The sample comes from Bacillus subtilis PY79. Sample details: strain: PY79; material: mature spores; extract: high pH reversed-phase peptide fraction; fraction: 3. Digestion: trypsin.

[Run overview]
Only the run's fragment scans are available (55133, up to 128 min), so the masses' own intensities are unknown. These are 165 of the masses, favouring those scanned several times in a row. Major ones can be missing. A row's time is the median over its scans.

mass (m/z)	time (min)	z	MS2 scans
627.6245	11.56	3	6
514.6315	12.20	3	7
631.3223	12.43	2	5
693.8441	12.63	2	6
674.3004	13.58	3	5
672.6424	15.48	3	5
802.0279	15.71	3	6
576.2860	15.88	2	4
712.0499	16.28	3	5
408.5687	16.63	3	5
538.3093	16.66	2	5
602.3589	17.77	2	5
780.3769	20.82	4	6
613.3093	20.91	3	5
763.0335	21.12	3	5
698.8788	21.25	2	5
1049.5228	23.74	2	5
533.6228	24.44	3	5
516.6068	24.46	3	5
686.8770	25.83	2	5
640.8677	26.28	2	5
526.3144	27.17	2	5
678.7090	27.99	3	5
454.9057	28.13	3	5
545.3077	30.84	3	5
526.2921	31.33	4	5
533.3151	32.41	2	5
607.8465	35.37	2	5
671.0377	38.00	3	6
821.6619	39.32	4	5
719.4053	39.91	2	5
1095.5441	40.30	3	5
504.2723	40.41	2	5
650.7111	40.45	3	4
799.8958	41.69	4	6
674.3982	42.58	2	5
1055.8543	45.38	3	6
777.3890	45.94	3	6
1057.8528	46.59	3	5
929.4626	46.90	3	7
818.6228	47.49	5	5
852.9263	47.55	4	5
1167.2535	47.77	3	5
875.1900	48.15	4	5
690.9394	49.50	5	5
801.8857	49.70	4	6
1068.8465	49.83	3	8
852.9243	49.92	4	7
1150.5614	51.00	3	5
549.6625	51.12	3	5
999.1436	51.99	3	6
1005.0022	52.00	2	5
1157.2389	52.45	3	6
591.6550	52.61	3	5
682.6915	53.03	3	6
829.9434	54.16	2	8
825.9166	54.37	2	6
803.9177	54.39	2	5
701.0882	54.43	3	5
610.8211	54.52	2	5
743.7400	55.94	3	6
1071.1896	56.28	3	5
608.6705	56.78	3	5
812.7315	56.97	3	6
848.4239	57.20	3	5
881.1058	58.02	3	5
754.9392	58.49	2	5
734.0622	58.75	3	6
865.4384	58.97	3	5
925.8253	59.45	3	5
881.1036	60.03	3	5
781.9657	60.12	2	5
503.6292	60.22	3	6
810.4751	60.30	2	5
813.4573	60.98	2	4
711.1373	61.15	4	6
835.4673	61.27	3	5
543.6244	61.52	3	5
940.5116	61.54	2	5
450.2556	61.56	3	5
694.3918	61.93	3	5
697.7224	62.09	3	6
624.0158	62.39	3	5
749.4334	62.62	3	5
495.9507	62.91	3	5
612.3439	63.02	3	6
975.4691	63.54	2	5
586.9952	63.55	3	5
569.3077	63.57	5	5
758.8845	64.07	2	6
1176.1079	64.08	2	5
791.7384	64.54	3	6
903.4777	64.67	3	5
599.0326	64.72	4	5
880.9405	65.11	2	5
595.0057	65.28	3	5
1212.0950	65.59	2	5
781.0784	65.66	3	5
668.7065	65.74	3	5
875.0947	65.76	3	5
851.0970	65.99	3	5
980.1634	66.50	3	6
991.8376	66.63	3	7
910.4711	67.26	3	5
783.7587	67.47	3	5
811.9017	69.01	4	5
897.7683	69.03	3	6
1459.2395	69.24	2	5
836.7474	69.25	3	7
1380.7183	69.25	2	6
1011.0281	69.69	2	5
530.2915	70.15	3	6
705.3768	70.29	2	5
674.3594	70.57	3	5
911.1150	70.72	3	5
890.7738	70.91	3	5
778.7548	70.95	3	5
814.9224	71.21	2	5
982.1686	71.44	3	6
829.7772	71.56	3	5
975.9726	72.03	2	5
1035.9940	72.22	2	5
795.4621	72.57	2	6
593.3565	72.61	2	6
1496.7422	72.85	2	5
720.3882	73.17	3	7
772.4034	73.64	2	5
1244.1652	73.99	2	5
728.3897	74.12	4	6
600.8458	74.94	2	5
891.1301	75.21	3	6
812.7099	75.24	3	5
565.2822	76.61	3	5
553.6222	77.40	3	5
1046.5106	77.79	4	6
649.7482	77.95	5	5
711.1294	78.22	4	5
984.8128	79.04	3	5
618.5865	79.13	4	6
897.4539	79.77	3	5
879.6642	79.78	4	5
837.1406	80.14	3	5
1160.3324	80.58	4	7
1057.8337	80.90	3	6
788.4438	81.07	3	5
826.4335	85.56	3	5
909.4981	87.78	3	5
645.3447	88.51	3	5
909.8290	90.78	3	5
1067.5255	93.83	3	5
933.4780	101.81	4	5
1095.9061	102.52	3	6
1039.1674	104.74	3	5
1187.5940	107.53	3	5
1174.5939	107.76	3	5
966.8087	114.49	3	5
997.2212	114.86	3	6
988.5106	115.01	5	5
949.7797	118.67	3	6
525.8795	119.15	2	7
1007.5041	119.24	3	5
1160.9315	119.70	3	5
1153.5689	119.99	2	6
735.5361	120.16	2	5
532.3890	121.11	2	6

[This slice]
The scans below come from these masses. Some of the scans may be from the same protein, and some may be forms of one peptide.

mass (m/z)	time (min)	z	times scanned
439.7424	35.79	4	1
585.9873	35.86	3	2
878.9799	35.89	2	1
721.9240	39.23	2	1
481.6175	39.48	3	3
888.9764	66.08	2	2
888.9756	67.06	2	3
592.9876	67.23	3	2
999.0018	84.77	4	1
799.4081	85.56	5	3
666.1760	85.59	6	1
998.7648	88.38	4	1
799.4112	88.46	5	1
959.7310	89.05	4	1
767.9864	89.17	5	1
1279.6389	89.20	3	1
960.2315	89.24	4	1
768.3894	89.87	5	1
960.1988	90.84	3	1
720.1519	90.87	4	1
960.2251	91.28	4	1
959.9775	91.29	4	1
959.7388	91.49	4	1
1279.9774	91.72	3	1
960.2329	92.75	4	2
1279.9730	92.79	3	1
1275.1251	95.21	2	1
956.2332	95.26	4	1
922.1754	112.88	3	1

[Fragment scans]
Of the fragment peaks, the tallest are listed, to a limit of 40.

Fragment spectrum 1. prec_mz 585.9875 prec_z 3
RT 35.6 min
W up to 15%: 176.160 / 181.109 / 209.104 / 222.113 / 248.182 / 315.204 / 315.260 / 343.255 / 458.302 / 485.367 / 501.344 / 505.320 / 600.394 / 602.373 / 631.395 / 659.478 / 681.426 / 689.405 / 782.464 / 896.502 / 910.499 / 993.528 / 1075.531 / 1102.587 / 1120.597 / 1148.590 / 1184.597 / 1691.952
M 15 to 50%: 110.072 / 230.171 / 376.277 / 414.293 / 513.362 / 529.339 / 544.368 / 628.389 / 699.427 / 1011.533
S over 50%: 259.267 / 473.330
Assignment: [TMT6plex]-IAVDAM[Oxidation]GGDHAPK[TMT6plex], 99%
Explained peaks:
y1	376.28
y2	473.33
y3	544.37
y4	681.43
y7	910.50
b1	343.26
b2	414.29
b3	513.36
b4	628.39
b5	699.43
b9	1075.53
y8-CH4SO	993.53
b6-CH4SO	782.46
b8-CH4SO	896.50
b9-CH4SO	1011.53
b10-CH4SO	1148.59
a1	315.26
a3	485.37
a4	600.39
HA-CO internal	181.11
HA internal	209.10
imm(H)	110.07
intact tag	230.17

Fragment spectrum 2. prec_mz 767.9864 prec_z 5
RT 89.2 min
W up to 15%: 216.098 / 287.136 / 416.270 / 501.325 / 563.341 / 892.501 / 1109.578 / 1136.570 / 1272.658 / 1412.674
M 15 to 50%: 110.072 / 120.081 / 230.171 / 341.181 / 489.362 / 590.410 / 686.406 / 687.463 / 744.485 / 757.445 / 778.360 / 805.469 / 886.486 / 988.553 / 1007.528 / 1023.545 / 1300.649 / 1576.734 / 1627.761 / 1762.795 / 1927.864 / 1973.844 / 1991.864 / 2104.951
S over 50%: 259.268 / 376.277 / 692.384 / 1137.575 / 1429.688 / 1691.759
Assignment: [TMT6plex]-SAIANAEHNYEM[Oxidation]DANNLVISQAFVDEGPTLK[TMT6plex], 90%
Explained peaks:
y1	376.28
y2	489.36
y3	590.41
y4	687.46
y5	744.49
y7	988.55
b3	501.33
b5	686.41
b6	757.45
b7	886.49
b8	1023.55
b10	1300.65
b11	1429.69
b12	1576.73
b13	1691.76
b14	1762.80
b11-NH3	1412.67
b13-CH4SO	1627.76
b16-NH3	1973.84
a10	1272.66
SQ internal	216.10
SQA internal	287.14
imm(H)	110.07
imm(F)	120.08
intact tag	230.17

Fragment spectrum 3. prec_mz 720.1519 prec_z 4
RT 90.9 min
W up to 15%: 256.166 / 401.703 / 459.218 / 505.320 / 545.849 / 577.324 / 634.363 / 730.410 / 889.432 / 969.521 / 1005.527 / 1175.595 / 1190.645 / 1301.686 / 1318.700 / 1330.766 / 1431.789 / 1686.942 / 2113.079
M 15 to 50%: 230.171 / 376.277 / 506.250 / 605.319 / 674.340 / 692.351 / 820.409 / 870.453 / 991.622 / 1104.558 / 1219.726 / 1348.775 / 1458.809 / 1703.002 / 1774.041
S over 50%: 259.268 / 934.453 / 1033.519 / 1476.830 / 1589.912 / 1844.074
Assignment: [TMT6plex]-EM[Oxidation]VSQNVAALIQEEVK[TMT6plex]EEK[TMT6plex], 99%
Explained peaks:
y1	376.28
y2	505.32
y3	634.36
y4	991.62
y5²⁺	545.85
y6	1219.73
y7	1348.78
y8	1476.83
y9	1589.91
y10	1703.00
y11	1774.04
b2	506.25
b3	605.32
b4	692.35
b5	820.41
b6	934.45
b7	1033.52
b8	1104.56
b9	1175.60
y7-H2O	1330.77
y8-NH3²⁺	730.41
b4-H2O	674.34
b6-CH4SO	870.45
b7-CH4SO	969.52
a3	577.32
a7	1005.53
AAL internal	256.17
intact tag	230.17

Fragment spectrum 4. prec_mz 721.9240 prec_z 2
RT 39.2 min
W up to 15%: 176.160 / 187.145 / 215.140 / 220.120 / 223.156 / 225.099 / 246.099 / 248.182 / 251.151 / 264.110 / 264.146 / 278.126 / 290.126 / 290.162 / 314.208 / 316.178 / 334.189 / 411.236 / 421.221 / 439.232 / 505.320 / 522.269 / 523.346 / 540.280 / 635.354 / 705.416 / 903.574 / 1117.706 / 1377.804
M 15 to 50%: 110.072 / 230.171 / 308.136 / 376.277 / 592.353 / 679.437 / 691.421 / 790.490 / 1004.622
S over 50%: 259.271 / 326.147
Assignment: TSHITIVVSEK[TMT6plex], 99%
Explained peaks:
y1	376.28
y2	505.32
y3	592.35
y4	691.42
y5	790.49
y6	903.57
y7	1004.62
y8	1117.71
b3	326.15
b4	439.23
b5	540.28
b3-H2O	308.14
b4-H2O	421.22
b5-H2O	522.27
b6-H2O	635.35
a4	411.24
IT-CO internal	187.15
IT internal	215.14
HI-CO internal	223.16
SH internal	225.10
HI internal	251.15
TIV internal	314.21
imm(H)	110.07
intact tag	230.17

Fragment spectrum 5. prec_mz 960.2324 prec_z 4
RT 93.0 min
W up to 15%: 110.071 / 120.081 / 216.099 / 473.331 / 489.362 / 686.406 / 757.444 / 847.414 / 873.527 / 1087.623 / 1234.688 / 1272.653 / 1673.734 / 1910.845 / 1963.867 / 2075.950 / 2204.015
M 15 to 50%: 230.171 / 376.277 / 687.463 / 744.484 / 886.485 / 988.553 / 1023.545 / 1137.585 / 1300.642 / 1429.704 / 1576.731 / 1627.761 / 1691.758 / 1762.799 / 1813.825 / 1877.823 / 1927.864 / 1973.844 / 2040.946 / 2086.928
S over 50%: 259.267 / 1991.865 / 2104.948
Assignment: [TMT6plex]-SAIANAEHNYEM[Oxidation]DAN[Deamidated]NLVISQAFVDEGPTLK[TMT6plex] with an M+1 precursor, 85%
Explained peaks:
y1	376.28
y2	489.36
y4	687.46
y5	744.48
y6	873.53
y7	988.55
y8	1087.62
y9	1234.69
b5	686.41
b6	757.44
b7	886.49
b8	1023.55
b9	1137.59
b10	1300.64
b11	1429.70
b12	1576.73
b13	1691.76
b14	1762.80
b15	1877.82
b16	1991.87
b17	2104.95
b18	2204.02
b13-CH4SO	1627.76
b13-H2O	1673.73
b15-CH4SO	1813.83
b16-CH4SO	1927.86
b16-H2O	1973.84
b17-CH4SO	2040.95
b17-H2O	2086.93
a3	473.33
a10	1272.65
a16	1963.87
SQ internal	216.10
imm(H)	110.07
imm(F)	120.08
intact tag	230.17

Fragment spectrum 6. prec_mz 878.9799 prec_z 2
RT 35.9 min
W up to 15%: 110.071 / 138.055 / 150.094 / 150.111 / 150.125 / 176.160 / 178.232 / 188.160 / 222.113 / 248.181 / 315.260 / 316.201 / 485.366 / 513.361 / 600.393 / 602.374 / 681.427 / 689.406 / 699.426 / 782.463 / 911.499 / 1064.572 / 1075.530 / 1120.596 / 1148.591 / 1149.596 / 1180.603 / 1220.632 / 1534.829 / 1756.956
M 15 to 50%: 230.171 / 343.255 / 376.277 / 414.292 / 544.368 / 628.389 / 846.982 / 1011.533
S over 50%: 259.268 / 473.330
Assignment: [TMT6plex]-IAVDAM[Oxidation]GGDHAPK[TMT6plex] with an M+1 precursor, 99%
Explained peaks:
y1	376.28
y2	473.33
y3	544.37
y4	681.43
b1	343.26
b2	414.29
b3	513.36
b4	628.39
b5	699.43
b9	1075.53
y9-CH4SO	1064.57
b6-CH4SO	782.46
b9-CH4SO	1011.53
b10-CH4SO	1148.59
a1	315.26
a3	485.37
a4	600.39
imm(H)	110.07
intact tag	230.17
b10-CH4SO isotope	1149.60

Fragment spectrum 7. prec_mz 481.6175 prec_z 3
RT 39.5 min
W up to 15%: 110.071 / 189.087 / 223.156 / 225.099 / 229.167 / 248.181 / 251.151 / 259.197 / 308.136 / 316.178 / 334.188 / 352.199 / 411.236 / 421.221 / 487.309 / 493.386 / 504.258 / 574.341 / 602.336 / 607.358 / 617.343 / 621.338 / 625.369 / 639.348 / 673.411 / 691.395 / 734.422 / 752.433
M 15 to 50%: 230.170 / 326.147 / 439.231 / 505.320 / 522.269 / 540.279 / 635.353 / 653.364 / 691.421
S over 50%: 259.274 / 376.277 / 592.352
Same neutral mass as scan 4, in a different charge state and at about the same time. Shared peaks include scan 4's b3, b4, b5, y1, y2, y3 and y4.
Assignment: TSHITIVVSEK[TMT6plex], 99%
Explained peaks:
y1	376.28
y2	505.32
y3	592.35
y4	691.42
b2	189.09
b3	326.15
b4	439.23
b5	540.28
b6	653.36
b7	752.43
y2-H2O	487.31
y3-H2O	574.34
y4-H2O	673.41
b3-H2O	308.14
b4-H2O	421.22
b5-H2O	522.27
b6-H2O	635.35
b7-H2O	734.42
a4	411.24
a6	625.37
HI-CO internal	223.16
SH internal	225.10
HI internal	251.15
HIT-H2O internal	334.19
HIT internal	352.20
imm(H)	110.07
intact tag	230.17

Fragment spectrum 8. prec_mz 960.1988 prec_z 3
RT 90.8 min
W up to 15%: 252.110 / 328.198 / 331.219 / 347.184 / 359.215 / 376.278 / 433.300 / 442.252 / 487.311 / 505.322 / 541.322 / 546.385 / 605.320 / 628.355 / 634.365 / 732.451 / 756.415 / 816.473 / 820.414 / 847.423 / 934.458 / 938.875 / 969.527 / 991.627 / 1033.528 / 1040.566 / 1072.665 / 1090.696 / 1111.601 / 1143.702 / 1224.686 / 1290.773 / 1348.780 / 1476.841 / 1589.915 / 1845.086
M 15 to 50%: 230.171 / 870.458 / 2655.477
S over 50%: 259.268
Assignment: [TMT6plex]-EM[Oxidation]VSQNVAALIQEEVK[TMT6plex]EEK[TMT6plex] with an M+1 precursor, 99%
Explained peaks:
y1	376.28
y2	505.32
y3	634.37
y4	991.63
y5	1090.70
y7	1348.78
y8	1476.84
y9	1589.92
y12	1845.09
b1	359.22
b3	605.32
b5	820.41
b6	934.46
b7	1033.53
y2-H2O	487.31
b2-CH4SO	442.25
b3-CH4SO	541.32
b4-CH4SO	628.36
b5-CH4SO	756.42
b6-CH4SO	870.46
b7-CH4SO	969.53
b8-CH4SO	1040.57
b9-CH4SO	1111.60
b10-CH4SO	1224.69
a1	331.22
intact tag	230.17

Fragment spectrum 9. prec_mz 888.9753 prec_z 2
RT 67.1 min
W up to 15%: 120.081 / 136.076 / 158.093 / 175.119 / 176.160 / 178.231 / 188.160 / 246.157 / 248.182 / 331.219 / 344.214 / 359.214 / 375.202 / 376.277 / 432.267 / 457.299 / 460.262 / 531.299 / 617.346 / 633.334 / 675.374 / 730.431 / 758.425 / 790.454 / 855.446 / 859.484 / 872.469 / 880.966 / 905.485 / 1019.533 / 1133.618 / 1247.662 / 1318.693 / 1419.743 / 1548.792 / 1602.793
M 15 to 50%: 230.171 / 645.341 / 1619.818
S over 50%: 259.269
Assignment: [TMT6plex]-ETANINFIGNVEAR, 99%
Explained peaks:
y1	175.12
y2	246.16
y3	375.20
y8	905.49
b1	359.21
b2	460.26
b3	531.30
b4	645.34
b5	758.43
b6	872.47
b7	1019.53
y1-NH3	158.09
b6-NH3	855.45
a1	331.22
a2	432.27
a4	617.35
a5	730.43
imm(F)	120.08
intact tag	230.17

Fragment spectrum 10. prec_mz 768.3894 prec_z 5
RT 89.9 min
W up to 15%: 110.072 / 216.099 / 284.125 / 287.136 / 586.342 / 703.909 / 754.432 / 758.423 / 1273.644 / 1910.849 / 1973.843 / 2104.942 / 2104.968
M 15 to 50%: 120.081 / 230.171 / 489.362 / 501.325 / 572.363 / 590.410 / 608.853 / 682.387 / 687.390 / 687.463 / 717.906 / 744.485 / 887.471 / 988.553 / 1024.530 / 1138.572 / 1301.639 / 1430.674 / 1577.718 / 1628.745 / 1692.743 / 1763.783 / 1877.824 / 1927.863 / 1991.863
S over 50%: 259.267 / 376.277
Assignment: [TMT6plex]-SAIAN[Deamidated]AEHNYEM[Oxidation]DANNLVISQAFVDEGPTLK[TMT6plex] with an M+1 precursor, 90%
Explained peaks:
y1	376.28
y2	489.36
y3	590.41
y4	687.46
y5	744.49
y7	988.55
b3	501.33
b4	572.36
b5	687.39
b6	758.42
b7	887.47
b8	1024.53
b9	1138.57
b10	1301.64
b11	1430.67
b12	1577.72
b13	1692.74
b14	1763.78
b15	1877.82
b16	1991.86
b17	2104.94
b13-CH4SO	1628.75
b16-CH4SO	1927.86
b16-H2O	1973.84
a10	1273.64
SQ internal	216.10
EGP internal	284.13
SQA internal	287.14
imm(H)	110.07
imm(F)	120.08
intact tag	230.17

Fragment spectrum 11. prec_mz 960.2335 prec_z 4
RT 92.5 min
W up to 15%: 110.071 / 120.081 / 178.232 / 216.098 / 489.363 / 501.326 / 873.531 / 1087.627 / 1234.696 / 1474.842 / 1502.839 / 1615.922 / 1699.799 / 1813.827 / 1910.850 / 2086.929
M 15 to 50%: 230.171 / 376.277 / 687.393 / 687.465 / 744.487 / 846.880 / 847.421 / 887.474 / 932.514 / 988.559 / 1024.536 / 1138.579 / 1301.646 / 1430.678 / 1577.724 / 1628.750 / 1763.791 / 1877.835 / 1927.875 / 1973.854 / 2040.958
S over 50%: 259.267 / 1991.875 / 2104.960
Assignment: [TMT6plex]-SAIAN[Deamidated]AEHNYEM[Oxidation]DANNLVISQAFVDEGPTLK[TMT6plex] with an M+1 precursor, 90%
Explained peaks:
y1	376.28
y2	489.36
y4	687.47
y5	744.49
y6	873.53
y7	988.56
y8	1087.63
y9	1234.70
b3	501.33
b5	687.39
b7	887.47
b8	1024.54
b9	1138.58
b10	1301.65
b11	1430.68
b12	1577.72
b13²⁺	846.88
b14	1763.79
b15	1877.84
b16	1991.88
b17	2104.96
b13-CH4SO	1628.75
b14-CH4SO	1699.80
b15-CH4SO	1813.83
b16-CH4SO	1927.88
b16-H2O	1973.85
b17-CH4SO	2040.96
SQ internal	216.10
imm(H)	110.07
imm(F)	120.08
intact tag	230.17

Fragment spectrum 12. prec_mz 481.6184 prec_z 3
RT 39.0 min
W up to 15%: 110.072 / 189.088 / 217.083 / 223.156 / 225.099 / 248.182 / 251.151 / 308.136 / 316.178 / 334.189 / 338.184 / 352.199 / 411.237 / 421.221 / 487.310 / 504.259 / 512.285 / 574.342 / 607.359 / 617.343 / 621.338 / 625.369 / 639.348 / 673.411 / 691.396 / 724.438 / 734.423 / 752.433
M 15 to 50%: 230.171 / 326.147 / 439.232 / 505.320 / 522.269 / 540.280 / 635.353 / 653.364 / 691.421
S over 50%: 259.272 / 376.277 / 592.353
Same neutral mass as scan 4, in a different charge state and at about the same time. The peaks in common include that scan's b3, b4, b5, y1, y2, y3 and y4.
Assignment: TSHITIVVSEK[TMT6plex], 99%
Explained peaks:
y1	376.28
y2	505.32
y3	592.35
y4	691.42
b2	189.09
b3	326.15
b4	439.23
b5	540.28
b6	653.36
b7	752.43
y2-H2O	487.31
y3-H2O	574.34
y4-H2O	673.41
b3-H2O	308.14
b4-H2O	421.22
b5-H2O	522.27
b6-H2O	635.35
b7-H2O	734.42
a4	411.24
a5	512.29
a6	625.37
a7	724.44
SE internal	217.08
HI-CO internal	223.16
SH internal	225.10
HI internal	251.15
HIT-H2O internal	334.19
SHI internal	338.18
HIT internal	352.20
imm(H)	110.07
intact tag	230.17

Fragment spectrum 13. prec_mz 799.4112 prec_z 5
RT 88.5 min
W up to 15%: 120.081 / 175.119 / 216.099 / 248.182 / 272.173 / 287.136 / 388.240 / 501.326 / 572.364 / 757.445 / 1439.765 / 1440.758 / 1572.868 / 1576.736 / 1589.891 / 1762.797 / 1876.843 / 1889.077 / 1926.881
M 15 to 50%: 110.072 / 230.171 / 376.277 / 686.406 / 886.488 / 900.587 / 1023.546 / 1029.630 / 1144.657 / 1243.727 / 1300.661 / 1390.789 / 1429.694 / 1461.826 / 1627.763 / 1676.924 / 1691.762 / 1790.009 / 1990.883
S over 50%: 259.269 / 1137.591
Assignment: [TMT6plex]-SAIANAEHNYEM[Oxidation]DANNLVISQAFVDEGPTLK[TMT6plex]R with an M+1 precursor, 98%
Explained peaks:
y1	175.12
y6	900.59
y7	1029.63
y8	1144.66
y9	1243.73
y10	1390.79
y11	1461.83
y12	1589.89
y13	1676.92
y14	1790.01
y15	1889.08
b2	388.24
b3	501.33
b4	572.36
b5	686.41
b6	757.45
b7	886.49
b8	1023.55
b9	1137.59
b10	1300.66
b11	1429.69
b12	1576.74
b13	1691.76
b14	1762.80
b15	1876.84
b16	1990.88
y12-NH3	1572.87
b13-CH4SO	1627.76
b16-CH4SO	1926.88
SQ internal	216.10
SQA internal	287.14
imm(H)	110.07
imm(F)	120.08
intact tag	230.17

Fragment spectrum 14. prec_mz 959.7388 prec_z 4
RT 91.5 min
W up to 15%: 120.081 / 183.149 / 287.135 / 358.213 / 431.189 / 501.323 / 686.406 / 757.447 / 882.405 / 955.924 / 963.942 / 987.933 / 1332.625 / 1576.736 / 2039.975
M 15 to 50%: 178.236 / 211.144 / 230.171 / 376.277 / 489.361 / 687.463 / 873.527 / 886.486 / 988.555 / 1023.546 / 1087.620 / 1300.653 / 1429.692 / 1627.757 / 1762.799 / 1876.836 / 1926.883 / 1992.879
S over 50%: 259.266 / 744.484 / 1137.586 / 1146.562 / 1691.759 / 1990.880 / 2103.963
Same neutral mass as scan 2, in a different charge state, but 2 min later. The peaks in common include scan 2's b12, b13, b14, y1, y2, y4, y5 and y7.
Assignment: [TMT6plex]-SAIANAEHNYEM[Oxidation]DANNLVISQAFVDEGPTLK[TMT6plex], 99%
Explained peaks:
y1	376.28
y2	489.36
y4	687.46
y5	744.48
y6	873.53
y7	988.56
y8	1087.62
b3	501.32
b5	686.41
b6	757.45
b7	886.49
b8	1023.55
b9	1137.59
b10	1300.65
b11	1429.69
b12	1576.74
b13	1691.76
b14	1762.80
b15	1876.84
b16	1990.88
b17	2103.96
b13-CH4SO	1627.76
b16-CH4SO	1926.88
b17-CH4SO	2039.98
SQA internal	287.14
imm(F)	120.08
intact tag	230.17

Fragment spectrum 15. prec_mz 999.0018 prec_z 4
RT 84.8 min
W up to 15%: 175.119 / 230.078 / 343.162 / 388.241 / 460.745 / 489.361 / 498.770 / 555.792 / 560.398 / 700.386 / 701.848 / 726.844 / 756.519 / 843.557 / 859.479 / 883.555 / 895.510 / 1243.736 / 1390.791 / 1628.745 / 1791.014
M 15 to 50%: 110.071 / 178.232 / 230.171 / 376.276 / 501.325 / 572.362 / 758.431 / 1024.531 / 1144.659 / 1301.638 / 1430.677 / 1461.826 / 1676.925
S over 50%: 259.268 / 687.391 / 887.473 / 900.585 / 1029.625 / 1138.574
Assignment: [TMT6plex]-SAIAN[Deamidated]AEHNYEM[Oxidation]DANNLVISQAFVDEGPTLK[TMT6plex]R, 99%
Explained peaks:
y1	175.12
y5	843.56
y6	900.59
y7	1029.63
y8	1144.66
y9	1243.74
y10	1390.79
y11	1461.83
y13	1676.93
y14²⁺	895.51
b2	388.24
b3	501.33
b4	572.36
b5	687.39
b6	758.43
b7	887.47
b8	1024.53
b9	1138.57
b10	1301.64
b11	1430.68
y6-NH3	883.56
b13-CH4SO	1628.75
a7	859.48
imm(H)	110.07
intact tag	230.17

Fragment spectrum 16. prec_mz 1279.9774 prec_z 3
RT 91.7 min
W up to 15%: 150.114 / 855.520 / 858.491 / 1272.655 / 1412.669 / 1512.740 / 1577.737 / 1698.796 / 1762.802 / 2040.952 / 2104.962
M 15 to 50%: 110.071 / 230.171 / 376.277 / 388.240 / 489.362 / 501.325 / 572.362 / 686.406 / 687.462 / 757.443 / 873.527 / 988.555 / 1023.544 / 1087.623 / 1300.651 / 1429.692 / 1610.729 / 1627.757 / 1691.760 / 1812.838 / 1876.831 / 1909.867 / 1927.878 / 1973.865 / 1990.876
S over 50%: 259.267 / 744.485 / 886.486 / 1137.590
Assignment: [TMT6plex]-SAIANAEHNYEM[Oxidation]DANNLVISQAFVDEGPTLK[TMT6plex] with an M+2 precursor, 65%; else [TMT6plex]-SAIANAEHNYEM[Oxidation]DANN[Deamidated]LVISQAFVDEGPTLK[TMT6plex] with an M+1 precursor, 20%; else [TMT6plex]-SAIANAEHNYEM[Oxidation]DANNLVISQ[Deamidated]AFVDEGPTLK[TMT6plex] with an M+1 precursor, 10%; else [TMT6plex]-SAIANAEHNYEM[Oxidation]DAN[Deamidated]NLVISQAFVDEGPTLK[TMT6plex] with an M+1 precursor, 5%
Either deamidation, or the instrument picked a heavier isotope.
Explained peaks, taking the likeliest candidate:
y1	376.28
y2	489.36
y4	687.46
y5	744.49
y6	873.53
y7	988.56
y8	1087.62
b2	388.24
b3	501.33
b4	572.36
b5	686.41
b6	757.44
b7	886.49
b8	1023.54
b9	1137.59
b10	1300.65
b11	1429.69
b13	1691.76
b14	1762.80
b15	1876.83
b16	1990.88
y6-H2O	855.52
b11-NH3	1412.67
b12-CH4SO	1512.74
b13-CH4SO	1627.76
b14-CH4SO	1698.80
b15-CH4SO	1812.84
b16-NH3	1973.87
a7	858.49
a10	1272.66
imm(H)	110.07
intact tag	230.17

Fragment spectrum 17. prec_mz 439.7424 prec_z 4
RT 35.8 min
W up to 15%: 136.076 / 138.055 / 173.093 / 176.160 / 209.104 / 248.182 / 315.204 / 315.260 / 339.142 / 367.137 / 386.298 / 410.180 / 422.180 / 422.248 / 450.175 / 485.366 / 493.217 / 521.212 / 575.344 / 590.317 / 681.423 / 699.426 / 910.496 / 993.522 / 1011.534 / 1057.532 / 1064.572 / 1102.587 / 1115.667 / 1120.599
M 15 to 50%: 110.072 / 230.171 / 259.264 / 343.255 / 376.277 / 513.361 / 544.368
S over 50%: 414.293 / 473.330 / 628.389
The same neutral mass as scan 1, in a different charge state and at about the same time. The peaks in common include scan 1's b3, b4, b5, y1, y2, y3, y4 and y7.
Assignment: [TMT6plex]-IAVDAM[Oxidation]GGDHAPK[TMT6plex], 99%
Explained peaks:
y1	376.28
y2	473.33
y3	544.37
y4	681.42
y7	910.50
y8	1057.53
b1	343.26
b2	414.29
b3	513.36
b4	628.39
b5	699.43
y9-CH4SO	1064.57
b9-CH4SO	1011.53
a1	315.26
a2	386.30
a3	485.37
HA internal	209.10
GGDH internal	367.14
imm(H)	110.07
intact tag	230.17

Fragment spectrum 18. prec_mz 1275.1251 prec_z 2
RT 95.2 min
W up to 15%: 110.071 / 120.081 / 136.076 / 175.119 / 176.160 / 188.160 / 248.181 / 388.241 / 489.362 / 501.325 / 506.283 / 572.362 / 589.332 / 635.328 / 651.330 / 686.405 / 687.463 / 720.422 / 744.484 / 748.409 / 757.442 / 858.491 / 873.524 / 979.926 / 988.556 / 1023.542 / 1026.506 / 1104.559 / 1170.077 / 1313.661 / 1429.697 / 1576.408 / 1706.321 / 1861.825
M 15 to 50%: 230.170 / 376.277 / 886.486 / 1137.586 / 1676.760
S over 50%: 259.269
Relative to scan 2, this peptide measures about 1286.66 Da lighter. The peaks in common include scan 2's b3, b5, b6, b7, b8 and b11.
Assignment: [TMT6plex]-SAIANAEHNYEM[Oxidation]DANNLVISQ, 80%
Explained peaks:
b2	388.24
b3	501.33
b4	572.36
b5	686.41
b6	757.44
b7	886.49
b8	1023.54
b9	1137.59
b11	1429.70
a7	858.49
imm(H)	110.07
imm(Y)	136.08
intact tag	230.17

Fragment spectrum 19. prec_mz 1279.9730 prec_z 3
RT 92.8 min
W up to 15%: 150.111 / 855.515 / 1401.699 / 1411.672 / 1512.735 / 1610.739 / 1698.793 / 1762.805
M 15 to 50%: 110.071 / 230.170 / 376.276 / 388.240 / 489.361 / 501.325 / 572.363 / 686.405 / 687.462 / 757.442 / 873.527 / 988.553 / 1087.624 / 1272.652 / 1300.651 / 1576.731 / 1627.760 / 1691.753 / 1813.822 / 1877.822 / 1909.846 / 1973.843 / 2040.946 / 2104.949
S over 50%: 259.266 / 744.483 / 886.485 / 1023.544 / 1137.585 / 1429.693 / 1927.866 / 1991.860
Assignment: [TMT6plex]-SAIANAEHNYEM[Oxidation]DAN[Deamidated]NLVISQAFVDEGPTLK[TMT6plex] with an M+1 precursor, 85%
Explained peaks:
y1	376.28
y2	489.36
y4	687.46
y5	744.48
y6	873.53
y7	988.55
y8	1087.62
b2	388.24
b3	501.33
b4	572.36
b5	686.41
b6	757.44
b7	886.49
b8	1023.54
b9	1137.59
b10	1300.65
b11	1429.69
b12	1576.73
b13	1691.75
b14	1762.81
b15	1877.82
b16	1991.86
b17	2104.95
y6-H2O	855.52
b11-H2O	1411.67
b12-CH4SO	1512.74
b13-CH4SO	1627.76
b14-CH4SO	1698.79
b15-CH4SO	1813.82
b16-CH4SO	1927.87
b16-H2O	1973.84
b17-CH4SO	2040.95
a10	1272.65
a11	1401.70
imm(H)	110.07
intact tag	230.17

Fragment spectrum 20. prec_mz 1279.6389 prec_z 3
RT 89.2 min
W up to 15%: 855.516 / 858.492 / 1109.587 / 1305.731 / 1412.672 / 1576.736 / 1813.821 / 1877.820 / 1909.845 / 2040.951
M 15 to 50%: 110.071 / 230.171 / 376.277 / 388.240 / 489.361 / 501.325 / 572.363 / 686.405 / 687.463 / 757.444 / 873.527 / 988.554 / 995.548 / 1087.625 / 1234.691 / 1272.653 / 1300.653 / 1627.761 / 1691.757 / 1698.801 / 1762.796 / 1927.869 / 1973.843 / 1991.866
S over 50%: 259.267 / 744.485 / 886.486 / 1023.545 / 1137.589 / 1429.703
Against scan 14, this peptide measures about 0.97 Da heavier. The peaks in common include scan 14's b14, y1, y2, y4, y5, y6, y7 and y8. Moved by the same mass: scan 14's b15 to 1877.82, b16 to 1991.87.
Assignment: [TMT6plex]-SAIANAEHNYEM[Oxidation]DAN[Deamidated]NLVISQAFVDEGPTLK[TMT6plex], 75%; else [TMT6plex]-SAIANAEHNYEM[Oxidation]DANN[Deamidated]LVISQAFVDEGPTLK[TMT6plex], 15%
Explained peaks, taking the likeliest candidate:
y1	376.28
y2	489.36
y4	687.46
y5	744.49
y6	873.53
y7	988.55
y8	1087.63
y9	1234.69
y10	1305.73
b2	388.24
b3	501.33
b4	572.36
b5	686.41
b6	757.44
b7	886.49
b8	1023.55
b9	1137.59
b10	1300.65
b11	1429.70
b12	1576.74
b13	1691.76
b14	1762.80
b15	1877.82
b16	1991.87
y6-H2O	855.52
b11-NH3	1412.67
b13-CH4SO	1627.76
b14-CH4SO	1698.80
b15-CH4SO	1813.82
b16-CH4SO	1927.87
b16-H2O	1973.84
b17-CH4SO	2040.95
a7	858.49
a8	995.55
a9	1109.59
a10	1272.65
imm(H)	110.07
intact tag	230.17

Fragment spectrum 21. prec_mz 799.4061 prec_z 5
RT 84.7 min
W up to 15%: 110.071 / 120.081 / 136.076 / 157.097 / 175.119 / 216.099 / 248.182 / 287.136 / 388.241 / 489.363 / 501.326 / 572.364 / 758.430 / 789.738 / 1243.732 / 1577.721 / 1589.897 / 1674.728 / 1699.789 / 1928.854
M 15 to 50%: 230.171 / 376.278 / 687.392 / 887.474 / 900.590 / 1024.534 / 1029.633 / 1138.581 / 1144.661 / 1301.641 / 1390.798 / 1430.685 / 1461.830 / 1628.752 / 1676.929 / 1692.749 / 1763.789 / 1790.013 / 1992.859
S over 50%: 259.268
The same neutral mass as scan 15, at another charge and at about the same time. Recurring here: scan 15's y1, y6, y7, y8, y9, y10, y11 and y13.
Assignment: [TMT6plex]-SAIAN[Deamidated]AEHNYEM[Oxidation]DANNLVISQAFVDEGPTLK[TMT6plex]R, 99%
Explained peaks:
y1	175.12
y6	900.59
y7	1029.63
y8	1144.66
y9	1243.73
y10	1390.80
y11	1461.83
y12	1589.90
y13	1676.93
y14	1790.01
b2	388.24
b3	501.33
b4	572.36
b5	687.39
b6	758.43
b7	887.47
b8	1024.53
b9	1138.58
b10	1301.64
b11	1430.69
b12	1577.72
b13	1692.75
b14	1763.79
b13-CH4SO	1628.75
b13-H2O	1674.73
b14-CH4SO	1699.79
SQ internal	216.10
SQA internal	287.14
imm(H)	110.07
imm(F)	120.08
imm(Y)	136.08
intact tag	230.17

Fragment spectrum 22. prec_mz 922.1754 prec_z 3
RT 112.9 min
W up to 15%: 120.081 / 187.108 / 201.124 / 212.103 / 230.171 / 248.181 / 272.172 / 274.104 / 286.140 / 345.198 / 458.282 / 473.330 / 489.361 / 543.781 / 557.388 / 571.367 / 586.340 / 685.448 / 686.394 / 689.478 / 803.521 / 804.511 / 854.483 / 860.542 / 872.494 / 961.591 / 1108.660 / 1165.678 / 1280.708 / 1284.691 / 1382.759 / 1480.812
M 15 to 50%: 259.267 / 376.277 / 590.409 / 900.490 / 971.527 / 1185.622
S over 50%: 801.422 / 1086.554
Assignment: [TMT6plex]-DLLDDVADVVVTDGFTGNVTLK[TMT6plex], 99%
Explained peaks:
y1	376.28
y2	489.36
y3	590.41
y4	689.48
y5	803.52
y6	860.54
y7	961.59
y8	1108.66
y9	1165.68
y10	1280.71
y12	1480.81
b1	345.20
b2	458.28
b3	571.37
b4	686.39
b5	801.42
b6	900.49
b7	971.53
b8	1086.55
b9	1185.62
b10	1284.69
a6	872.49
precursor²⁺	1382.76
VT internal	201.12
TDG internal	274.10
DVA internal	286.14
imm(F)	120.08
intact tag	230.17

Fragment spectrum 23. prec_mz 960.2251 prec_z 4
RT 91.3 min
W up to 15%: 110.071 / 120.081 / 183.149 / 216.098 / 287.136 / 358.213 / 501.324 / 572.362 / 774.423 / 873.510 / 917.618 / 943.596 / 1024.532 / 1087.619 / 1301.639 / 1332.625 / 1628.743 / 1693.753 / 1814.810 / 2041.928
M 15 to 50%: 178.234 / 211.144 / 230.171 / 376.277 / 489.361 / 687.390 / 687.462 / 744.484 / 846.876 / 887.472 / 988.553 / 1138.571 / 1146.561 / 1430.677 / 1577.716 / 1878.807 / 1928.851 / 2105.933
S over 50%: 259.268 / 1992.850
Relative to scan 14, this peptide measures about 1.95 Da heavier. Recurring here: that scan's b3, y1, y2, y4, y5, y7 and y8. Shifted by that mass: that scan's b15 to 1878.81, b16 to 1992.85, b17 to 2105.93.
Assignment: [TMT6plex]-SAIAN[Deamidated]AEHNYEM[Oxidation]DAN[Deamidated]NLVISQAFVDEGPTLK[TMT6plex], 50%; else [TMT6plex]-SAIAN[Deamidated]AEHNYEM[Oxidation]DANN[Deamidated]LVISQAFVDEGPTLK[TMT6plex], 45%
Too few site-determining ions to place the modification firmly.
Explained peaks, taking the likeliest candidate:
y1	376.28
y2	489.36
y4	687.46
y5	744.48
y7	988.55
y8	1087.62
b3	501.32
b4	572.36
b5	687.39
b7	887.47
b8	1024.53
b9	1138.57
b10	1301.64
b11	1430.68
b12	1577.72
b13²⁺	846.88
b15	1878.81
b16	1992.85
b17	2105.93
b13-CH4SO	1628.74
b15-CH4SO	1814.81
b16-CH4SO	1928.85
b17-CH4SO	2041.93
SQ internal	216.10
SQA internal	287.14
imm(H)	110.07
imm(F)	120.08
intact tag	230.17

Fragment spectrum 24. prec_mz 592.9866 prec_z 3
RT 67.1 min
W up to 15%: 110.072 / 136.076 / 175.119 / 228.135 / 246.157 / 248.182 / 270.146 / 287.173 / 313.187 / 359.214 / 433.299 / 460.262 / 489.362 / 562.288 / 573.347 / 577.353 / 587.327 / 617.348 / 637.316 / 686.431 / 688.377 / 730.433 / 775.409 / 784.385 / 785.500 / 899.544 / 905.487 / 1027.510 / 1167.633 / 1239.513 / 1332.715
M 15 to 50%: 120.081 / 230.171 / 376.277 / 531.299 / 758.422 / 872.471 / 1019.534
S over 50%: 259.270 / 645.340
Same neutral mass as scan 9, in a different charge state and at about the same time. Shared peaks include scan 9's b3, b4, b5, b6, b7, y1, y2 and y8.
Assignment: [TMT6plex]-ETANINFIGNVEAR, 99%
Explained peaks:
y1	175.12
y2	246.16
y8	905.49
b1	359.21
b2	460.26
b3	531.30
b4	645.34
b5	758.42
b6	872.47
b7	1019.53
a4	617.35
a5	730.43
NI internal	228.14
imm(F)	120.08
intact tag	230.17

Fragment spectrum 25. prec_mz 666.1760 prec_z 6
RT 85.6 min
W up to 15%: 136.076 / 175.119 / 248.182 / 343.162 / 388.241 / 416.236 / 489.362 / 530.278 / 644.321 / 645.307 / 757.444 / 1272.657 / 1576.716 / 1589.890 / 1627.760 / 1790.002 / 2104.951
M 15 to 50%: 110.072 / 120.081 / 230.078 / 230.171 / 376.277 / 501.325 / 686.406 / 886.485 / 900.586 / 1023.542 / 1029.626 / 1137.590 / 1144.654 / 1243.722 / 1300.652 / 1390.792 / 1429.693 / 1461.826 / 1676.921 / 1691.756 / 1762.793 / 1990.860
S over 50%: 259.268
Compared with scan 15, this peptide measures about 0.97 Da lighter. Recurring here: that scan's y1, y6, y7, y8, y9, y10, y11 and y13. Shifted by that mass: scan 15's b9 to 1137.59, b10 to 1300.65, b11 to 1429.69.
Assignment: [TMT6plex]-SAIANAEHNYEM[Oxidation]DANNLVISQAFVDEGPTLK[TMT6plex]R, 99%
Explained peaks:
y1	175.12
y6	900.59
y7	1029.63
y8	1144.65
y9	1243.72
y10	1390.79
y11	1461.83
y12	1589.89
y13	1676.92
y14	1790.00
b2	388.24
b3	501.33
b5	686.41
b6	757.44
b7	886.49
b8	1023.54
b9	1137.59
b10	1300.65
b11	1429.69
b12	1576.72
b13	1691.76
b14	1762.79
b13-CH4SO	1627.76
a10	1272.66
imm(H)	110.07
imm(F)	120.08
imm(Y)	136.08
intact tag	230.17

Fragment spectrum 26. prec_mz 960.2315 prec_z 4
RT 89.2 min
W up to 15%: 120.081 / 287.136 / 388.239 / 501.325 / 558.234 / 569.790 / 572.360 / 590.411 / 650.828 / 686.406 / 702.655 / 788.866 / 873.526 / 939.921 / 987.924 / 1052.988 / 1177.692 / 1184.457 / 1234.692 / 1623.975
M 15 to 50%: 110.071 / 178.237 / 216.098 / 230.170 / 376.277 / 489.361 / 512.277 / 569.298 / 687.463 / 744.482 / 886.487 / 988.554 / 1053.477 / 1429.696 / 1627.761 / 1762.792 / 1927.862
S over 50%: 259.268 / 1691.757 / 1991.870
Assignment: [TMT6plex]-SAIANAEHNYEM[Oxidation]DAN[Deamidated]NLVISQAFVDEGPTLK[TMT6plex] with an M+1 precursor, 65%; else [TMT6plex]-SAIANAEHNYEM[Oxidation]DAN[Deamidated]N[Deamidated]LVISQAFVDEGPTLK[TMT6plex], 15%
Explained peaks, taking the likeliest candidate:
y1	376.28
y2	489.36
y3	590.41
y4	687.46
y5	744.48
y6	873.53
y7	988.55
y9	1234.69
b2	388.24
b3	501.33
b4	572.36
b5	686.41
b7	886.49
b8²⁺	512.28
b9²⁺	569.30
b10²⁺	650.83
b11	1429.70
b12²⁺	788.87
b13	1691.76
b14	1762.79
b16	1991.87
b17²⁺	1052.99
b13-CH4SO	1627.76
b16-CH4SO	1927.86
b16-NH3²⁺	987.92
SQ internal	216.10
SQA internal	287.14
imm(H)	110.07
imm(F)	120.08
intact tag	230.17

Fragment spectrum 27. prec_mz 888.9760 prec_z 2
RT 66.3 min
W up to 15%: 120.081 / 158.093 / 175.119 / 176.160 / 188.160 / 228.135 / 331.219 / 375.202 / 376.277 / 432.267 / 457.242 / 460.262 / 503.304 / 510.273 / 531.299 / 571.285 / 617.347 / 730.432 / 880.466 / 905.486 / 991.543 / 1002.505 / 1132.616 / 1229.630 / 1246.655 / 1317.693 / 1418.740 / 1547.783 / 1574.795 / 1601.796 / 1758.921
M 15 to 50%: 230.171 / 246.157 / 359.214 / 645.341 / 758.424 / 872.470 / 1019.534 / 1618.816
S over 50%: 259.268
The same neutral mass as scan 24, at another charge. Shared peaks include scan 24's b3, b4, b5, b6, b7, y1, y2 and y8.
Assignment: [TMT6plex]-ETANINFIGNVEAR, 99%
Explained peaks:
y1	175.12
y2	246.16
y3	375.20
y8	905.49
y9²⁺	510.27
y11	1246.66
y12	1317.69
y13	1418.74
b1	359.21
b2	460.26
b3	531.30
b4	645.34
b5	758.42
b6	872.47
b7	1019.53
b8	1132.62
y1-NH3	158.09
y4-NH3	457.24
y5-NH3	571.29
y11-NH3	1229.63
b7-NH3	1002.51
a1	331.22
a2	432.27
a3	503.30
a4	617.35
a5	730.43
a7	991.54
precursor-NH3²⁺	880.47
NI internal	228.14
imm(F)	120.08
intact tag	230.17

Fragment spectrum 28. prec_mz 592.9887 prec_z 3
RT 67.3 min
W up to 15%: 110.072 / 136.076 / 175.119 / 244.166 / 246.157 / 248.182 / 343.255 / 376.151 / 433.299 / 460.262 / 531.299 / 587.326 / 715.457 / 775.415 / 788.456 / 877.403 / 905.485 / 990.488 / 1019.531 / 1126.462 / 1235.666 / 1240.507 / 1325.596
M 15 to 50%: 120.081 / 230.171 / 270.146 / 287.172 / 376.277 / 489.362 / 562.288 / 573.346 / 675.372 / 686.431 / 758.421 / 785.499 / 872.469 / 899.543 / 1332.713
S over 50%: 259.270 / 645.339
Same precursor as scan 24 and at about the same time. Shared peaks include that scan's b3, b4, b5, b6, b7, y1, y2 and y8.
Assignment: [TMT6plex]-ETANINFIGNVEAR, 99%
Explained peaks:
y1	175.12
y2	246.16
y8	905.49
b2	460.26
b3	531.30
b4	645.34
b5	758.42
b6	872.47
b7	1019.53
imm(F)	120.08
intact tag	230.17

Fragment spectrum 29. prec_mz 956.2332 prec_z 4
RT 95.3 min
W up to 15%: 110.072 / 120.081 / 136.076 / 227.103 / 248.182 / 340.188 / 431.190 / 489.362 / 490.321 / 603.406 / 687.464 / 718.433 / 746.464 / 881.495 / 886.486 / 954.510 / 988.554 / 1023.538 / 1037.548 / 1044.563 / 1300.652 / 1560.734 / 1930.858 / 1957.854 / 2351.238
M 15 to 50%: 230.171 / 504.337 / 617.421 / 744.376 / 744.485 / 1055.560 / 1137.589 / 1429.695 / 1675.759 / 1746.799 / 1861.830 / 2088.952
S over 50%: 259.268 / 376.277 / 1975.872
Assignment: [TMT6plex]-SAIANAEHNYEM[Oxidation]DANNLVVSQAFVDEGPTLK[TMT6plex], 90%
Explained peaks:
y1	376.28
y2	489.36
y4	687.46
y5	744.49
y7	988.55
b7	886.49
b8	1023.54
b9	1137.59
b10	1300.65
b11	1429.70
imm(H)	110.07
imm(F)	120.08
imm(Y)	136.08
intact tag	230.17

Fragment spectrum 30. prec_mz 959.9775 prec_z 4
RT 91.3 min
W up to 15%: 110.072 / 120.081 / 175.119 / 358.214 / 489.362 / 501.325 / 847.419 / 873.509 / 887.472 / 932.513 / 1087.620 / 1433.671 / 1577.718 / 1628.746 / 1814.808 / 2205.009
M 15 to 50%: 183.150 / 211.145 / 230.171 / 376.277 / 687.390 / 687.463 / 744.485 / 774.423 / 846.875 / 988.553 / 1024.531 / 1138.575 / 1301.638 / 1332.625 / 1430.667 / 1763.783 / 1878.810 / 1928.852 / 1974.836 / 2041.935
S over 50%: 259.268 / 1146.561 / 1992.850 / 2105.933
Relative to scan 14, this peptide measures about 0.95 Da heavier. The peaks in common include scan 14's b3, y1, y2, y4, y5, y7 and y8. Moved by the same mass: that scan's b11 to 1430.67, b12 to 1577.72, b14 to 1763.78.
Assignment: [TMT6plex]-SAIAN[Deamidated]AEHNYEM[Oxidation]DANNLVISQAFVDEGPTLK[TMT6plex], 95%
Explained peaks:
y1	376.28
y2	489.36
y4	687.46
y5	744.49
y7	988.55
y8	1087.62
b3	501.33
b5	687.39
b7	887.47
b8	1024.53
b9	1138.58
b10	1301.64
b11	1430.67
b12	1577.72
b13²⁺	846.88
b14	1763.78
b13-CH4SO	1628.75
b16-NH3	1974.84
imm(H)	110.07
imm(F)	120.08
intact tag	230.17

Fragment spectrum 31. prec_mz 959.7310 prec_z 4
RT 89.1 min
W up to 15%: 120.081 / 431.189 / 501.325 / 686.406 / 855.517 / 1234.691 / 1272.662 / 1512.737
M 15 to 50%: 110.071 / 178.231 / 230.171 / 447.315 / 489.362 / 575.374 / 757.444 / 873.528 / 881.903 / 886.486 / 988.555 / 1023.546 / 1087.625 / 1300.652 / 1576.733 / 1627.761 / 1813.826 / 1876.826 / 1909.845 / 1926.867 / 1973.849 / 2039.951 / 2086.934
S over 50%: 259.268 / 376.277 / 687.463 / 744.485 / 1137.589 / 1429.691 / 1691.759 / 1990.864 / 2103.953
The same neutral mass as scan 2, in a different charge state and at about the same time. The peaks in common include that scan's b11, b12, b13, y1, y2, y4, y5 and y7.
Assignment: [TMT6plex]-SAIANAEHNYEM[Oxidation]DANNLVISQAFVDEGPTLK[TMT6plex], 90%
Explained peaks:
y1	376.28
y2	489.36
y4	687.46
y5	744.49
y6	873.53
y7	988.56
y8	1087.63
y9	1234.69
b3	501.33
b5	686.41
b6	757.44
b7	886.49
b8	1023.55
b9	1137.59
b10	1300.65
b11	1429.69
b12	1576.73
b13	1691.76
b14²⁺	881.90
b15	1876.83
b17	2103.95
y6-H2O	855.52
b12-CH4SO	1512.74
b13-CH4SO	1627.76
b16-NH3	1973.85
b17-NH3	2086.93
a10	1272.66
imm(H)	110.07
imm(F)	120.08
intact tag	230.17

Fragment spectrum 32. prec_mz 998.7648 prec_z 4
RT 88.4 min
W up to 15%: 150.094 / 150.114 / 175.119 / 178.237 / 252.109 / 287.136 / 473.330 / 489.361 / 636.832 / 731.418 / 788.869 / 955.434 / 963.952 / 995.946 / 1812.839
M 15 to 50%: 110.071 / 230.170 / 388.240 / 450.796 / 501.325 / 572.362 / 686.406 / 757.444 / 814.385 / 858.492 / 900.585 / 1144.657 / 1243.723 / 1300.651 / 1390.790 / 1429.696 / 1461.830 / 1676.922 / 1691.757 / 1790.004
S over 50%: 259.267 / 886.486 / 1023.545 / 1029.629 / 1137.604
The same neutral mass as scan 25, in a different charge state, but 3 min later. Shared peaks include that scan's y6, y7, y8, y9, y10, y11, y13 and y14.
Assignment: [TMT6plex]-SAIANAEHNYEM[Oxidation]DANNLVISQAFVDEGPTLK[TMT6plex]R, 99%
Explained peaks:
y1	175.12
y6	900.59
y6²⁺	450.80
y7	1029.63
y8	1144.66
y9	1243.72
y10	1390.79
y11	1461.83
y11²⁺	731.42
y13	1676.92
y14	1790.00
b2	388.24
b3	501.33
b4	572.36
b5	686.41
b6	757.44
b7	886.49
b8	1023.55
b10	1300.65
b11	1429.70
b12²⁺	788.87
b13	1691.76
b16²⁺	995.95
b15-CH4SO	1812.84
a3	473.33
a7	858.49
HN internal	252.11
SQA internal	287.14
imm(H)	110.07
intact tag	230.17

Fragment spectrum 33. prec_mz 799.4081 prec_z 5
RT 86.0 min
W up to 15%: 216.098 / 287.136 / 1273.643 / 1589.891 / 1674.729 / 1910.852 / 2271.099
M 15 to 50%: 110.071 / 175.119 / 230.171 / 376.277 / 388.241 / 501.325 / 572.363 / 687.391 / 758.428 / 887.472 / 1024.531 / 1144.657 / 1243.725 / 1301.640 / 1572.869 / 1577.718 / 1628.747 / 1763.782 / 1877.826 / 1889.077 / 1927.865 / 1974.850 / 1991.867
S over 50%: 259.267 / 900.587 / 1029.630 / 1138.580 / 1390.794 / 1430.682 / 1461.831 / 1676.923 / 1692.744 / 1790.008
The same precursor as scan 21. Recurring here: that scan's y7, y8, y9, y10, y11, y12, y13 and y14.
Assignment: [TMT6plex]-SAIAN[Deamidated]AEHNYEM[Oxidation]DANNLVISQAFVDEGPTLK[TMT6plex]R, 99%
Explained peaks:
y1	175.12
y6	900.59
y7	1029.63
y8	1144.66
y9	1243.73
y10	1390.79
y11	1461.83
y12	1589.89
y13	1676.92
y14	1790.01
y15	1889.08
b2	388.24
b3	501.33
b4	572.36
b5	687.39
b6	758.43
b7	887.47
b8	1024.53
b9	1138.58
b10	1301.64
b11	1430.68
b12	1577.72
b13	1692.74
b14	1763.78
b15	1877.83
b16	1991.87
b31³⁺	1273.64
y12-NH3	1572.87
b13-CH4SO	1628.75
b13-H2O	1674.73
b16-CH4SO	1927.87
b16-NH3	1974.85
SQ internal	216.10
SQA internal	287.14
imm(H)	110.07
intact tag	230.17

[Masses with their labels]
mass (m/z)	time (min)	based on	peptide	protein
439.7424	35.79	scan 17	[TMT6plex]-IAVDAM[Oxidation]GGDHAPK[TMT6plex]	plsX
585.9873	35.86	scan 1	[TMT6plex]-IAVDAM[Oxidation]GGDHAPK[TMT6plex]	plsX
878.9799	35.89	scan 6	[TMT6plex]-IAVDAM[Oxidation]GGDHAPK[TMT6plex] with an M+1 precursor	plsX
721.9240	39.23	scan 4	TSHITIVVSEK[TMT6plex]	rplV
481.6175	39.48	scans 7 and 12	TSHITIVVSEK[TMT6plex]	rplV
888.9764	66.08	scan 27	[TMT6plex]-ETANINFIGNVEAR	plsX
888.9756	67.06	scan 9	[TMT6plex]-ETANINFIGNVEAR	plsX
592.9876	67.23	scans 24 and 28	[TMT6plex]-ETANINFIGNVEAR	plsX
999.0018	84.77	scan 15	[TMT6plex]-SAIAN[Deamidated]AEHNYEM[Oxidation]DANNLVISQAFVDEGPTLK[TMT6plex]R	rplV
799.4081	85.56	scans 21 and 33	[TMT6plex]-SAIAN[Deamidated]AEHNYEM[Oxidation]DANNLVISQAFVDEGPTLK[TMT6plex]R	rplV
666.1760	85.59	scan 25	[TMT6plex]-SAIANAEHNYEM[Oxidation]DANNLVISQAFVDEGPTLK[TMT6plex]R	rplV
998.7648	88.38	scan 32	[TMT6plex]-SAIANAEHNYEM[Oxidation]DANNLVISQAFVDEGPTLK[TMT6plex]R	rplV
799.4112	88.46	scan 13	[TMT6plex]-SAIANAEHNYEM[Oxidation]DANNLVISQAFVDEGPTLK[TMT6plex]R with an M+1 precursor	rplV
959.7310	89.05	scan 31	[TMT6plex]-SAIANAEHNYEM[Oxidation]DANNLVISQAFVDEGPTLK[TMT6plex]	rplV
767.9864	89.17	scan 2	[TMT6plex]-SAIANAEHNYEM[Oxidation]DANNLVISQAFVDEGPTLK[TMT6plex]	rplV
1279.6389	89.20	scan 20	[TMT6plex]-SAIANAEHNYEM[Oxidation]DAN[Deamidated]NLVISQAFVDEGPTLK[TMT6plex] (uncertain)	rplV
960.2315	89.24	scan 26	[TMT6plex]-SAIANAEHNYEM[Oxidation]DAN[Deamidated]NLVISQAFVDEGPTLK[TMT6plex] with an M+1 precursor (uncertain)	rplV, if the peptide is right
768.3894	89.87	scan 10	[TMT6plex]-SAIAN[Deamidated]AEHNYEM[Oxidation]DANNLVISQAFVDEGPTLK[TMT6plex] with an M+1 precursor	rplV
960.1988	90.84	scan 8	[TMT6plex]-EM[Oxidation]VSQNVAALIQEEVK[TMT6plex]EEK[TMT6plex] with an M+1 precursor	plsX
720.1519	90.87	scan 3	[TMT6plex]-EM[Oxidation]VSQNVAALIQEEVK[TMT6plex]EEK[TMT6plex]	plsX
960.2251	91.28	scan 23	[TMT6plex]-SAIAN[Deamidated]AEHNYEM[Oxidation]DAN[Deamidated]NLVISQAFVDEGPTLK[TMT6plex] (site uncertain)	rplV
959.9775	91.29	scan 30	[TMT6plex]-SAIAN[Deamidated]AEHNYEM[Oxidation]DANNLVISQAFVDEGPTLK[TMT6plex]	rplV
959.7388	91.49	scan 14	[TMT6plex]-SAIANAEHNYEM[Oxidation]DANNLVISQAFVDEGPTLK[TMT6plex]	rplV
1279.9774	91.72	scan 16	[TMT6plex]-SAIANAEHNYEM[Oxidation]DANNLVISQAFVDEGPTLK[TMT6plex] with an M+2 precursor (uncertain)	rplV
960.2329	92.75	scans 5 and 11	[TMT6plex]-SAIAN[Deamidated]AEHNYEM[Oxidation]DANNLVISQAFVDEGPTLK[TMT6plex] with an M+1 precursor	rplV
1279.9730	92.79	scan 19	[TMT6plex]-SAIANAEHNYEM[Oxidation]DAN[Deamidated]NLVISQAFVDEGPTLK[TMT6plex] with an M+1 precursor	rplV
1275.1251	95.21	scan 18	[TMT6plex]-SAIANAEHNYEM[Oxidation]DANNLVISQ (uncertain)	rplV, if the peptide is right
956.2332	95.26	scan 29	[TMT6plex]-SAIANAEHNYEM[Oxidation]DANNLVVSQAFVDEGPTLK[TMT6plex]	a variant or close relative of rplV
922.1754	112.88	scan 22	[TMT6plex]-DLLDDVADVVVTDGFTGNVTLK[TMT6plex]	plsX

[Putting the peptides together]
- Scans 1, 3, 6, 8, 9, 17, 22, 24, 27 and 28: 4 peptides of Phosphate acyltransferase (plsX, P71018). These scans cover residues 3-15, 198-233 and 312-330 of its 333 residues.
- Scans 2, 4, 5, 7, 10, 11, 12, 13, 14, 15, 16, 19, 20, 21, 23, 25, 29, 30, 31, 32 and 33: 4 peptides of Large ribosomal subunit protein uL22 (rplV, P42060) or of its close relatives. Scans 18 and 26 may belong here too.